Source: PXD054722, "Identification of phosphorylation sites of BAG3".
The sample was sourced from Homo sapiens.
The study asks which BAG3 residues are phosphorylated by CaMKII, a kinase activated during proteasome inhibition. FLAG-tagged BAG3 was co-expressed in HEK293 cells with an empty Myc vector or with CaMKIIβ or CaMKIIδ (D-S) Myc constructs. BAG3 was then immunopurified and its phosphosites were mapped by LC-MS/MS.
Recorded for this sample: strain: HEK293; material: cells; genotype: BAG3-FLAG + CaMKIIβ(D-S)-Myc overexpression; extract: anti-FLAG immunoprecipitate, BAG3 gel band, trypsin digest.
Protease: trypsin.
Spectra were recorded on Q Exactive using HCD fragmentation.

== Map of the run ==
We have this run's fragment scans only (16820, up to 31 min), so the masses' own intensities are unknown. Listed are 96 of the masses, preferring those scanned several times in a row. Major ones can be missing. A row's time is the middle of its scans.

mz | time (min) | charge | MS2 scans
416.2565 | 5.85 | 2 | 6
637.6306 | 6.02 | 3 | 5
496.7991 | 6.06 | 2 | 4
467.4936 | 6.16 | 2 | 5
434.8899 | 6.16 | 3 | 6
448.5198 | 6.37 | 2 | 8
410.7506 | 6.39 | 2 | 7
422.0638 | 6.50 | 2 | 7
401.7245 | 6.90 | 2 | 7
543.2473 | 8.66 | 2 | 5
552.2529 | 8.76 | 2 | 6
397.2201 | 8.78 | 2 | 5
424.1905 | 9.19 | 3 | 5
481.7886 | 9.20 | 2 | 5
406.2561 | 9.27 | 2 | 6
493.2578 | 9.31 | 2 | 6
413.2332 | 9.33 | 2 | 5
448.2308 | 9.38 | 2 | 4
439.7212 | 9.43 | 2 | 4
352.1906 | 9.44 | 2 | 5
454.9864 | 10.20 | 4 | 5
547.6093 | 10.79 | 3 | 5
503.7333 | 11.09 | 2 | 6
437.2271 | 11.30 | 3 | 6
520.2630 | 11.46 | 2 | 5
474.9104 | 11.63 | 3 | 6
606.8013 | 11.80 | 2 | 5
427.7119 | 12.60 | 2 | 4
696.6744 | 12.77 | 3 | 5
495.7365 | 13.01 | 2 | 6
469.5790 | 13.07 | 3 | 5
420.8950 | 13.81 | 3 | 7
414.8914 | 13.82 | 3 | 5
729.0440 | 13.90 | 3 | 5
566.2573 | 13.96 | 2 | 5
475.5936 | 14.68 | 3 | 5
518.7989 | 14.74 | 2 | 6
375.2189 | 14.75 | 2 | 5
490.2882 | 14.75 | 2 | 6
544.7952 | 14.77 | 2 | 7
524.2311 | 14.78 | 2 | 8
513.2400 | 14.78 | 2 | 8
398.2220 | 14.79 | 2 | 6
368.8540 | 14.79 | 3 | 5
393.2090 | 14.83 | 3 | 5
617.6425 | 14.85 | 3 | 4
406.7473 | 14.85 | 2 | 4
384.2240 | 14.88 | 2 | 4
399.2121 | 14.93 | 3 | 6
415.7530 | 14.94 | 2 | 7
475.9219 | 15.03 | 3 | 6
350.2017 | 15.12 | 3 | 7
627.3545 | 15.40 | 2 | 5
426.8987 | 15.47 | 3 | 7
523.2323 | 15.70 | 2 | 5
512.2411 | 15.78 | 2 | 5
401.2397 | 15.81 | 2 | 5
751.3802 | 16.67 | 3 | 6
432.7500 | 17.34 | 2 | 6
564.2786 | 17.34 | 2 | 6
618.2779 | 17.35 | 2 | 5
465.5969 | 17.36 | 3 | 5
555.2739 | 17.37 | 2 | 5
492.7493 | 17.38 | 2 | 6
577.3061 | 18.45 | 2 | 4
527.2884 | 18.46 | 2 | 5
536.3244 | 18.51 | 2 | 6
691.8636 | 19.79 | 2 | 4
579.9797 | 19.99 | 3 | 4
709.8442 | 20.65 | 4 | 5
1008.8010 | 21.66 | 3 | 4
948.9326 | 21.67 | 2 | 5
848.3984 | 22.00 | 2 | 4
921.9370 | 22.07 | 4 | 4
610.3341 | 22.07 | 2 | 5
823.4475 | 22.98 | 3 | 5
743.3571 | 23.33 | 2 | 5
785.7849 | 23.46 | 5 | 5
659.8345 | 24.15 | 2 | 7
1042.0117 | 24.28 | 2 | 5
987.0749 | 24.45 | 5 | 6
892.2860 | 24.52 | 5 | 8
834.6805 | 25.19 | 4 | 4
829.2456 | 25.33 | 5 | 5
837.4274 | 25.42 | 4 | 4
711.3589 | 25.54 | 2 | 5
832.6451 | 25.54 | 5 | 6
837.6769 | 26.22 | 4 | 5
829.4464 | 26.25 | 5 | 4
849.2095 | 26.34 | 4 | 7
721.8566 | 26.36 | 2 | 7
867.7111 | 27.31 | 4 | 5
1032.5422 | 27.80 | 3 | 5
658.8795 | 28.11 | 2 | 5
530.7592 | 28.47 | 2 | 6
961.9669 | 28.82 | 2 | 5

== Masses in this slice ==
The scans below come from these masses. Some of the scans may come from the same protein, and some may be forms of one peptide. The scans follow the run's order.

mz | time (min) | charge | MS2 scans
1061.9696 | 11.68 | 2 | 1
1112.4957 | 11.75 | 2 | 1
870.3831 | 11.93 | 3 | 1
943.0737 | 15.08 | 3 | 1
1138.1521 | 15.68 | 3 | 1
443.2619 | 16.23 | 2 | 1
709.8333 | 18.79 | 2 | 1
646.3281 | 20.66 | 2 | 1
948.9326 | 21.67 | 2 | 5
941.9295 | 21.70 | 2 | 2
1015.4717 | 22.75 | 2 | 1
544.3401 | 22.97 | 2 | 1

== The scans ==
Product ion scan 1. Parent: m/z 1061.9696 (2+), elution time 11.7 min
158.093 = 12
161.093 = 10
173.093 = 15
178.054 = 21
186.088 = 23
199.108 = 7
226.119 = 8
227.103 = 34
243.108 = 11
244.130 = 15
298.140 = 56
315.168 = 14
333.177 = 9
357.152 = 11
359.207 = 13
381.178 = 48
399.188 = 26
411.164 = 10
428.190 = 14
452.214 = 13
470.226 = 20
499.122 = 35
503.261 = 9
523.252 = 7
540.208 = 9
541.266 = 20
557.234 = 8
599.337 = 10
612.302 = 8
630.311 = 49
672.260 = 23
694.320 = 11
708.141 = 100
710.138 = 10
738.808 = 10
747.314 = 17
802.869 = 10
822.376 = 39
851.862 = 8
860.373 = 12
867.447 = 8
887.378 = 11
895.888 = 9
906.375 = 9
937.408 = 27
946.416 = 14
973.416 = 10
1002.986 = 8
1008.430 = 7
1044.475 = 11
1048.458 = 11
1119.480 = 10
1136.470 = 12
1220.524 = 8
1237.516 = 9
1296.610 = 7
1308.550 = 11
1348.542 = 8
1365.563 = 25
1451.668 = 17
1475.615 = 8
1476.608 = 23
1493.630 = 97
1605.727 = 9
Peaks accounted for:
161.093,y2
333.177,y4
630.311,y7
1451.668,y14
186.088,b2
243.108,b3
357.152,b4
428.190,b5
557.234,b6
672.260,b7
906.375,b9
1136.470,b11
1237.516,b12
1365.563,b13
1493.630,b14
747.314,b14(2+)
860.373,b16(2+)
895.888,b17(2+)
946.416,b18(2+)
315.168,y4-18
612.302,y7-18
411.164,b5-17
540.208,b6-17
1348.542,b13-17
1475.615,b14-18
1476.608,b14-17
738.808,b14-17(2+)
851.862,b16-17(2+)
887.378,b17-17(2+)
937.408,b18-18(2+)
973.416,b19-17(2+)
1008.430,b20-18(2+)
158.093,a2
173.093,int AT
199.108,int PE-28
226.119,int QP
227.103,int PE
244.130,int ATA
298.140,int PEA
399.188,int PEAT
470.226,int PEATA
541.266,int PEATAA
694.320,int PHTETQ
Best hit: NAGNAEDPHTETQQPEATAAA
Estimated probability: 99%
Also possible: -

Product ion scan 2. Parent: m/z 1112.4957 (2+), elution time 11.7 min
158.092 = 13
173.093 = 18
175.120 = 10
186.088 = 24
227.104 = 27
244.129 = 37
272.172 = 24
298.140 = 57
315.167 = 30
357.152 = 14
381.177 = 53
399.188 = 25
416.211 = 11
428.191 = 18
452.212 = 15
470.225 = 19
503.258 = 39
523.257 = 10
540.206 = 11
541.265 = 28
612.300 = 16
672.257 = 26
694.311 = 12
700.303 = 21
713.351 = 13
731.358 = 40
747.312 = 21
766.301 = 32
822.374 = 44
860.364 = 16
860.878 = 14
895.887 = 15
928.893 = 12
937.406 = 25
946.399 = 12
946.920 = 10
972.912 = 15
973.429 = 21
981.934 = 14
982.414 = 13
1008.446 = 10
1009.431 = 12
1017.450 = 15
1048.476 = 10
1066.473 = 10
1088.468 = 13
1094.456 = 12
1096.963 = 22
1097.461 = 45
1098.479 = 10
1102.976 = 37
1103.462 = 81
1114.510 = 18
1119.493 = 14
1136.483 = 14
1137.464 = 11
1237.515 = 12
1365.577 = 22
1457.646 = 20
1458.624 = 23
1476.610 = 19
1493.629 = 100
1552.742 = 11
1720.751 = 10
Relative to scan 1, the neutral mass is about 101.05 Da heavier. The peaks in common include scan 1's b7, b12, b13, b14, b14(2+), b16(2+), b17(2+) and b18(2+). Shifted by that mass: scan 1's y7 to 731.358 (y8 here), y14 to 1552.742 (y15 here).
Peaks accounted for:
731.358,y8
1552.742,y15
186.088,b2
357.152,b4
428.191,b5
672.257,b7
1237.515,b12
1365.577,b13
1493.629,b14
747.312,b14(2+)
860.364,b16(2+)
895.887,b17(2+)
946.399,b18(2+)
981.934,b19(2+)
1017.450,b20(2+)
173.093,y2-18
244.129,y3-18
315.167,y4-18
416.211,y5-18
713.351,y8-18
540.206,b6-17
1476.610,b14-17
937.406,b18-18(2+)
972.912,b19-18(2+)
973.429,b19-17(2+)
1008.446,b20-18(2+)
158.092,a2
227.104,int PE
298.140,int PEA
399.188,int PEAT
470.225,int PEATA
541.265,int PEATAA
Best hit: NAGNAEDPHTETQQPEATAAAT
Estimated probability: 99%
Also possible: -

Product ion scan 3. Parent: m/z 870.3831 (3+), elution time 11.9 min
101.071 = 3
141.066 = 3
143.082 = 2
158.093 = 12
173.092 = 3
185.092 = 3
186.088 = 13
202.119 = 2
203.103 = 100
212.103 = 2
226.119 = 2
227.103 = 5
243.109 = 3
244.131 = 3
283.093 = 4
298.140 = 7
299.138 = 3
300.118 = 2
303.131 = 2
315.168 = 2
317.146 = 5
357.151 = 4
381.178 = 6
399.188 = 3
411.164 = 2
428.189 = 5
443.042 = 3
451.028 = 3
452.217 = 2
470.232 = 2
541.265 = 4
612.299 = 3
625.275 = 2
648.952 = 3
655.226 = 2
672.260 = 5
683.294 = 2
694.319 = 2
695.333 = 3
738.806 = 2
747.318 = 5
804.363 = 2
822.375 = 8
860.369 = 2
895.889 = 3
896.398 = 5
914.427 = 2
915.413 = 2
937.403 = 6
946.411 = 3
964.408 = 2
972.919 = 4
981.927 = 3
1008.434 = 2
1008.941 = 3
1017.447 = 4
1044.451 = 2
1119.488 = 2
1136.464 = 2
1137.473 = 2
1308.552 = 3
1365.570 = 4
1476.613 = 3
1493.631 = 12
Compared with scan 2, the neutral mass is about 385.15 Da heavier. Shared peaks include that scan's b13, b14, b14(2+), b16(2+), b17(2+), b18(2+), b19(2+) and b20(2+).
Peaks accounted for:
203.103,y2
317.146,y3
186.088,b2
243.109,b3
357.151,b4
428.189,b5
672.260,b7
1136.464,b11
1365.570,b13
683.294,b13(2+)
1493.631,b14
747.318,b14(2+)
860.369,b16(2+)
895.889,b17(2+)
946.411,b18(2+)
981.927,b19(2+)
1017.447,b20(2+)
185.092,y2-18
299.138,y3-18
300.118,y3-17
411.164,b5-17
1476.613,b14-17
738.806,b14-17(2+)
937.403,b18-18(2+)
972.919,b19-18(2+)
1008.434,b20-18(2+)
1008.941,b20-17(2+)
1044.451,b21-17(2+)
158.093,a2
143.082,int AA
173.092,int AT
212.103,int NP
226.119,int QP
227.103,int PE
244.131,int ATA
298.140,int PEA
303.131,int TSN
315.168,int ATAA
399.188,int PEAT
541.265,int PEATAA
694.319,int PHTETQ
101.071,imm. Q
896.398,b17(2+) 13C
1137.473,b11 13C
Best hit: NAGNAEDPHTETQQPEATAAATSNPS
Estimated probability: 99%
Also possible: -

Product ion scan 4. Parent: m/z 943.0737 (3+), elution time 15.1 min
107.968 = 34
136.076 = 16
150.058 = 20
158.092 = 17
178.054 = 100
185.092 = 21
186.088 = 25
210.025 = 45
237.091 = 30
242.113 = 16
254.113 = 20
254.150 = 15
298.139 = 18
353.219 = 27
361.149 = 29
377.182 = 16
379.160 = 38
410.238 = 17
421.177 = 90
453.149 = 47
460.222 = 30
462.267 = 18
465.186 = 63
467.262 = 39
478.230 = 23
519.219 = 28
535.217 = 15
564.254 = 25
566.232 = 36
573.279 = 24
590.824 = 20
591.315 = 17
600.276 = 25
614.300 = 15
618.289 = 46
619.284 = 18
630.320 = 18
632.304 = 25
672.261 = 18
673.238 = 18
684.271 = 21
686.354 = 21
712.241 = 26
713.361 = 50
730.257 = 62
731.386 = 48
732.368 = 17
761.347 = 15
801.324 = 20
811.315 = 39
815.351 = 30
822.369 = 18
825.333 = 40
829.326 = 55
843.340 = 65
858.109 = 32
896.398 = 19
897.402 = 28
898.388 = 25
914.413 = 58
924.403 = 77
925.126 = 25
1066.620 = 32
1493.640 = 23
Relative to scan 3, this peptide measures about 218.07 Da heavier. Recurring here: that scan's b2, b7 and b14. Shifted by that mass: that scan's y2 to 421.177 (y4 here), y3 to 535.217 (y5 here).
Peaks accounted for:
150.058,y1
237.091,y2
421.177,y4
535.217,y5
186.088,b2
672.261,b7
1493.640,b14
158.092,a2
Best hit: NAGNAEDPHTETQQPEATAAATSNPSSM
Estimated probability: 90%
Also possible: -

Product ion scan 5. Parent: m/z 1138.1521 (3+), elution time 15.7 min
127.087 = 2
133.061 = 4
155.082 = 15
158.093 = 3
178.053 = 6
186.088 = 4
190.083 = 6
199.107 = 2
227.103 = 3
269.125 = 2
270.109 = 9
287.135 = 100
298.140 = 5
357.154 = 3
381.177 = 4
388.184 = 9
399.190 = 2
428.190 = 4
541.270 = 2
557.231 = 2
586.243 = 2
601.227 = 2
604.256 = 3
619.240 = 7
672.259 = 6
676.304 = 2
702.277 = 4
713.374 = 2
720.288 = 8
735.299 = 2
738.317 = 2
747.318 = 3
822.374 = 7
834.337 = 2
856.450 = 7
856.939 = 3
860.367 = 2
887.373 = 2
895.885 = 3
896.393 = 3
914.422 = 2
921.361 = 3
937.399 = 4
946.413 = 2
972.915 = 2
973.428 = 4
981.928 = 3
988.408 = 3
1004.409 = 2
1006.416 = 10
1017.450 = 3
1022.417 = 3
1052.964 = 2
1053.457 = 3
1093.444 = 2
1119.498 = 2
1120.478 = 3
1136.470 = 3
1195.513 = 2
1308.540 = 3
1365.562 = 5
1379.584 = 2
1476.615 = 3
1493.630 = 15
Compared with scan 4, this peptide measures about 585.24 Da heavier. The peaks in common include that scan's b2, b7 and b14. Shifted by that mass: scan 4's y1 to 735.299 (y7 here), y4 to 1006.416 (y10 here).
Peaks accounted for:
133.061,y1
190.083,y2
287.135,y3
388.184,y4
604.256,y6
735.299,y7
1006.416,y10
1308.540,y13
1379.584,y14
186.088,b2
357.154,b4
428.190,b5
557.231,b6
672.259,b7
1136.470,b11
1365.562,b13
1493.630,b14
747.318,b14(2+)
860.367,b16(2+)
895.885,b17(2+)
946.413,b18(2+)
981.928,b19(2+)
1017.450,b20(2+)
1052.964,b21(2+)
269.125,y3-18
270.109,y3-17
586.243,y6-18
988.408,y10-18
1476.615,b14-17
738.317,b14-18(2+)
887.373,b17-17(2+)
937.399,b18-18(2+)
972.915,b19-18(2+)
1195.513,b24-17(2+)
158.093,a2
127.087,int PG-28
155.082,int PG
199.107,int TP
227.103,int PE
298.140,int PEA
399.190,int PEAT
619.240,int PSSMTD
896.393,b17(2+) 13C
1053.457,b21(2+) 13C
Best hit: NAGNAEDPHTETQQPEATAAATSNPSSMTDTPGN
Estimated probability: 99%
Also possible: -

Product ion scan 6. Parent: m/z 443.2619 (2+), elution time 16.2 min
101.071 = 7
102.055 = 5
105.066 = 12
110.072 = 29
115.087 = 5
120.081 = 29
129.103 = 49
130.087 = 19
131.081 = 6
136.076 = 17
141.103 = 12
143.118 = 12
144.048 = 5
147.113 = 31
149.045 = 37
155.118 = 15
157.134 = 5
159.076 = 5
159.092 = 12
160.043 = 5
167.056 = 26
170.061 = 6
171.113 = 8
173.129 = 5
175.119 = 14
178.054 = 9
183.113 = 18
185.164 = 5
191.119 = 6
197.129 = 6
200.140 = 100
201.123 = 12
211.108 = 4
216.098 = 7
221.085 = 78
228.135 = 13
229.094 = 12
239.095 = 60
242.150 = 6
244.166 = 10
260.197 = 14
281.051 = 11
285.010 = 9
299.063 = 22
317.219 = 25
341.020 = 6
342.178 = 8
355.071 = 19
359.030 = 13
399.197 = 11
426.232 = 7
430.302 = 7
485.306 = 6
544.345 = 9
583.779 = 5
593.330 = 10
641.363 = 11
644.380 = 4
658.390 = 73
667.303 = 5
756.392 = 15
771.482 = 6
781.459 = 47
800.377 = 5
Peaks accounted for:
147.113,y1
260.197,y2
317.219,y3
430.302,y4
544.345,y5
658.390,y6
771.482,y7
228.135,b2
342.178,b3
129.103,y1-18
130.087,y1-17
641.363,y6-17
211.108,b2-17
200.140,a2
399.197,int NNIG
Best hit: NINNIGIK
Estimated probability: 99%
Also possible: -

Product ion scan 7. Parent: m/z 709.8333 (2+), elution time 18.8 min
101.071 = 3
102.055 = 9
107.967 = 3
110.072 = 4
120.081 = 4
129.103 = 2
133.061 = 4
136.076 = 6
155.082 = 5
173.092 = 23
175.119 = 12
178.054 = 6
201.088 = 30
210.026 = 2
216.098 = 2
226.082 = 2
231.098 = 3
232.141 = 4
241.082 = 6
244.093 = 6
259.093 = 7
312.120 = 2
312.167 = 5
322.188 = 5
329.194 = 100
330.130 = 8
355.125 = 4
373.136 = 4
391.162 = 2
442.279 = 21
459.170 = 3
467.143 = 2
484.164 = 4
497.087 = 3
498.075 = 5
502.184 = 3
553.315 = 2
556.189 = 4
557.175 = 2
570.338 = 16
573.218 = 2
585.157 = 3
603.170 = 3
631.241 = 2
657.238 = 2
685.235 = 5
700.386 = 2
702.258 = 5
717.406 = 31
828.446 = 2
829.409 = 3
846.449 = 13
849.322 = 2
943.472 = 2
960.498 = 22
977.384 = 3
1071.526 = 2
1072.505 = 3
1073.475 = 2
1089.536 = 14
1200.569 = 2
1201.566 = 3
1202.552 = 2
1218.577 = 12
Peaks accounted for:
175.119,y1
232.141,y2
329.194,y3
442.279,y4
570.338,y5
717.406,y6
846.449,y7
960.498,y8
1089.536,y9
1218.577,y10
201.088,b2
330.130,b3
459.170,b4
573.218,b5
702.258,b6
849.322,b7
977.384,b8
312.167,y3-17
553.315,y5-17
700.386,y6-17
828.446,y7-18
943.472,y8-17
1071.526,y9-18
1072.505,y9-17
1200.569,y10-18
312.120,b3-18
556.189,b5-17
685.235,b6-17
173.092,a2
155.082,int PG
216.098,int EN-28
226.082,int EN-18
231.098,int EE-28
241.082,int EE-18
244.093,int EN
259.093,int EE
355.125,int EEN-18
373.136,int EEN
391.162,int NEF
101.071,imm. Q
102.055,imm. E
120.081,imm. F
1201.566,y10-18 13C
Best hit: AEEENEFQIPGR
Estimated probability: 99%
Also possible: -

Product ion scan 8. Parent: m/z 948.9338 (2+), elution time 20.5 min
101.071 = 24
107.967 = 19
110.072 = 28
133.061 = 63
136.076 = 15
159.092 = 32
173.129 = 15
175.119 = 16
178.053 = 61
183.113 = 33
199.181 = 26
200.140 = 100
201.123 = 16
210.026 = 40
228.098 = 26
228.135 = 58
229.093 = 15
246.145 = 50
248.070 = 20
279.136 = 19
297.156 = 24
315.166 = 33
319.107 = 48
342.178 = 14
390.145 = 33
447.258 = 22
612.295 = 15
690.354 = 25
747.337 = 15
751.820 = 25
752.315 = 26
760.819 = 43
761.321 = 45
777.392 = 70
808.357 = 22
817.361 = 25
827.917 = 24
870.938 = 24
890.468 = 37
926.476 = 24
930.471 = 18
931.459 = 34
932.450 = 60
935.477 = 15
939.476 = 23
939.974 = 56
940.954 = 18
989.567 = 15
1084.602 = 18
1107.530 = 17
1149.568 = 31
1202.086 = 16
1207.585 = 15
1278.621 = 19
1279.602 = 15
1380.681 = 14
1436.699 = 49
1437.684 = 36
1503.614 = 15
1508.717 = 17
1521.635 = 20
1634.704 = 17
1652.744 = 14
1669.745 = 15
Peaks accounted for:
1149.568,y10
1278.621,y11
1436.699,y13
248.070,b2
319.107,b3
390.145,b4
159.092,imm. W
Best hit: SC[Carbamidomethyl]AAAGTEC[Propionamide]LISGWGNTK
Estimated probability: 30%
Also possible: another sequence or form 70%

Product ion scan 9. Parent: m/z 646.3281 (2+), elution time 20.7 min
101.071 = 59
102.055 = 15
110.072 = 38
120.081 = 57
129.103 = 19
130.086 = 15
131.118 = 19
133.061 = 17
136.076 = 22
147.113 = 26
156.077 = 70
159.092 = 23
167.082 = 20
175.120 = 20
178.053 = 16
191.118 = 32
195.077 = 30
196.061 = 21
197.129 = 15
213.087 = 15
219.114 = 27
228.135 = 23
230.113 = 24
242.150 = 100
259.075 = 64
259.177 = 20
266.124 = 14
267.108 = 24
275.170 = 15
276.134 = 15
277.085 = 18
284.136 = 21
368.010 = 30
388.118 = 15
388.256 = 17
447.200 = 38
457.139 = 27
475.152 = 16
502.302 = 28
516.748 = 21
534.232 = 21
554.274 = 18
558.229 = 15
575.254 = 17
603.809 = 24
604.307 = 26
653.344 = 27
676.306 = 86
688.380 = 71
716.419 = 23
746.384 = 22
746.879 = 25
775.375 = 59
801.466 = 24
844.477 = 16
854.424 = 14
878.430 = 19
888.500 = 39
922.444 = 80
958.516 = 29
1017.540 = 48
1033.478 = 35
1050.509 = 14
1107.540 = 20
Peaks accounted for:
156.077,y1
284.136,y2
447.200,y3
575.254,y4
676.306,y5
775.375,y6
922.444,y7
1050.509,y8
242.150,b3
266.124,y2-18
267.108,y2-17
558.229,y4-17
1033.478,y8-17
516.748,y8-18(2+)
101.071,a2
230.113,int TQ
276.134,int QF
110.072,imm. H
120.081,imm. F
136.076,imm. Y
Best hit: GAIQFVTQYQH
Estimated probability: 99%
Also possible: -

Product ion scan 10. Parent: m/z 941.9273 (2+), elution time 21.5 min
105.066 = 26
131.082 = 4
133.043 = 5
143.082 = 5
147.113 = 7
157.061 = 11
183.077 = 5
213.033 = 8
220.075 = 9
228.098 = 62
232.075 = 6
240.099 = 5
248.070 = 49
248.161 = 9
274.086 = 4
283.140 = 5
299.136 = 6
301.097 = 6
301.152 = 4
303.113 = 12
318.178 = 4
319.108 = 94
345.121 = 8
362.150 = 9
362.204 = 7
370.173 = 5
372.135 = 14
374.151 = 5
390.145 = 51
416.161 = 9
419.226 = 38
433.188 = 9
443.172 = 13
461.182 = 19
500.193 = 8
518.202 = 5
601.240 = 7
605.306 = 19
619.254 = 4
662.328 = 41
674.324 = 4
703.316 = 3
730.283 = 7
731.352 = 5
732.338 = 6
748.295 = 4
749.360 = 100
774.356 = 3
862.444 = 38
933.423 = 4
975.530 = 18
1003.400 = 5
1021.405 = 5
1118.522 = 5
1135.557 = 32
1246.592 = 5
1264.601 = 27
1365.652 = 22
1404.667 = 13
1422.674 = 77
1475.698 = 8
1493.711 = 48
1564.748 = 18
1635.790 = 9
Peaks accounted for:
147.113,y1
248.161,y2
362.204,y3
419.226,y4
605.306,y5
662.328,y6
749.360,y7
862.444,y8
975.530,y9
1135.557,y10
1264.601,y11
1365.652,y12
1422.674,y13
1493.711,y14
1564.748,y15
1635.790,y16
248.070,b2
319.108,b3
390.145,b4
461.182,b5
518.202,b6
619.254,b7
748.295,b8
1021.405,b10
731.352,y7-18
732.338,y7-17
1246.592,y11-18
674.324,y12-18(2+)
1404.667,y13-18
1475.698,y14-18
774.356,y15-17(2+)
301.097,b3-18
372.135,b4-18
443.172,b5-18
500.193,b6-18
601.240,b7-18
730.283,b8-18
1003.400,b10-18
220.075,a2
362.150,a4
433.188,a5
933.423,parent-17(2+)
143.082,int AA
232.075,int C[Carbamidomethyl]A
301.152,int AAGT
303.113,int C[Carbamidomethyl]AA
374.151,int C[Carbamidomethyl]AAA
133.043,imm. C(cam)
Best hit: SC[Carbamidomethyl]AAAGTEC[Carbamidomethyl]LISGWGNTK
Estimated probability: 99%
Also possible: -

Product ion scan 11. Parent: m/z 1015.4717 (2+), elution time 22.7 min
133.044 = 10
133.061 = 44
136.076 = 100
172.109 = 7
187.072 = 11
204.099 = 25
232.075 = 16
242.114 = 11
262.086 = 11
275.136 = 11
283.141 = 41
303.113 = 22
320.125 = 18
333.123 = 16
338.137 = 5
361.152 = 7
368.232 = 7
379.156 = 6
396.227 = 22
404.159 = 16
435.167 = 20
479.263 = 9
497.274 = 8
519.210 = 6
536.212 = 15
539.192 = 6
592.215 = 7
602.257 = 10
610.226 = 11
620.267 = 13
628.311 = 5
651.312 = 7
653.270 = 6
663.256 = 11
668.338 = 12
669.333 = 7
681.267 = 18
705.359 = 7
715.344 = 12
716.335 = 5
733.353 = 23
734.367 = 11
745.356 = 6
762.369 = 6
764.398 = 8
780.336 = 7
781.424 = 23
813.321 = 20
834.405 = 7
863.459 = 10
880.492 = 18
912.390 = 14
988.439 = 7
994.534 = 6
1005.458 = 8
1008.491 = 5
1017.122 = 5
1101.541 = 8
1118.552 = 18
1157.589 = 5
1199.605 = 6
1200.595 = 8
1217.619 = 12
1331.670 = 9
Peaks accounted for:
338.137,b3
620.267,b6
733.353,b7
834.405,b8
1005.458,b10
187.072,y2-18
320.125,b3-18
602.257,b6-18
715.344,b7-18
716.335,b7-17
988.439,b10-17
705.359,a7
283.141,int PGQ
303.113,int GNM
396.227,int PGQI
404.159,int TGNM
497.274,int PGQIT
519.210,int NMIC[Carbamidomethyl]
133.044,imm. C(cam)
136.076,imm. Y
Best hit: SSYPGQITGNMIC[Carbamidomethyl]VGFLEG
Estimated probability: 75%
Also possible: SSYPGQITGNIMC[Carbamidomethyl]VGFLEG 15%
These differ by one swap of neighbours.

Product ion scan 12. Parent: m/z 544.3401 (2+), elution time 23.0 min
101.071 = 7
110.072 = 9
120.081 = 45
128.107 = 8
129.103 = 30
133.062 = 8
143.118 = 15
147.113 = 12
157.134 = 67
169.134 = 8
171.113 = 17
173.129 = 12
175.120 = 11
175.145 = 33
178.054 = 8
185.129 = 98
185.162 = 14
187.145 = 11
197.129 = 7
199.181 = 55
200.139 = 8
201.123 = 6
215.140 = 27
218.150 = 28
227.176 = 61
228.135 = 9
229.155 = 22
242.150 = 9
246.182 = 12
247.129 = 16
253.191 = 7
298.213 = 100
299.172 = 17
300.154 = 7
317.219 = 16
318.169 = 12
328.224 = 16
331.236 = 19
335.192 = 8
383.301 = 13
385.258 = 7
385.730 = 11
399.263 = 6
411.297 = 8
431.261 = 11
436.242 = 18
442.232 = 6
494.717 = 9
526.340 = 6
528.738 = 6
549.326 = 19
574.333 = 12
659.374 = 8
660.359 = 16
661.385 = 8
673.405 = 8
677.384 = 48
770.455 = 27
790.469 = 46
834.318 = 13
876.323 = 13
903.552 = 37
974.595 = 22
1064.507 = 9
Peaks accounted for:
147.113,y1
335.192,y3
436.242,y4
549.326,y5
677.384,y6
790.469,y7
903.552,y8
974.595,y9
185.129,b2
298.213,b3
411.297,b4
129.103,y1-18
318.169,y3-17
659.374,y6-18
660.359,y6-17
157.134,a2
383.301,a4
187.145,int IT-28
197.129,int IT-18
199.181,int LI-28
215.140,int IT
227.176,int LI
242.150,int IQ
101.071,imm. Q
Best hit: LALIQITTSK
Estimated probability: 99%
Also possible: -

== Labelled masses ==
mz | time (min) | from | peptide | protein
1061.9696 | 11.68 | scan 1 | NAGNAEDPHTETQQPEATAAA | BAG3
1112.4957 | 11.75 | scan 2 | NAGNAEDPHTETQQPEATAAAT | BAG3
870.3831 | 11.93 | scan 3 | NAGNAEDPHTETQQPEATAAATSNPS | BAG3
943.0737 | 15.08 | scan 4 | NAGNAEDPHTETQQPEATAAATSNPSSM | BAG3
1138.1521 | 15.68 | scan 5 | NAGNAEDPHTETQQPEATAAATSNPSSMTDTPGN | BAG3
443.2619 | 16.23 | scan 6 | NINNIGIK | SPART
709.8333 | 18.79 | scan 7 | AEEENEFQIPGR | SPART
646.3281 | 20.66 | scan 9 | GAIQFVTQYQH | SEC23A
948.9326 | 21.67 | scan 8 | SC[Carbamidomethyl]AAAGTEC[Propionamide]LISGWGNTK (only a guess) | Trypsin (P00761) of Sus scrofa, a contaminant, if the peptide is right
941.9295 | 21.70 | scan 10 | SC[Carbamidomethyl]AAAGTEC[Carbamidomethyl]LISGWGNTK | Trypsin (P00761) of Sus scrofa, a contaminant
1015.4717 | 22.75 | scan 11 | SSYPGQITGNMIC[Carbamidomethyl]VGFLEG (uncertain) | Trypsin (P00761) of Sus scrofa, a contaminant, if the peptide is right
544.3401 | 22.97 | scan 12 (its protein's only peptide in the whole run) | LALIQITTSK | BBS7 (rests on one peptide)

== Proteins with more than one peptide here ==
- Scans 1, 2, 3, 4 and 5: 5 peptides of BAG family molecular chaperone regulator 3 (BAG3, O95817). These scans cover residues 538-571 of its 575 residues.
- Scans 6 and 7: 2 peptides of Spartin (SPART, Q8N0X7). These scans cover residues 342-353 and 603-610 of its 666 residues.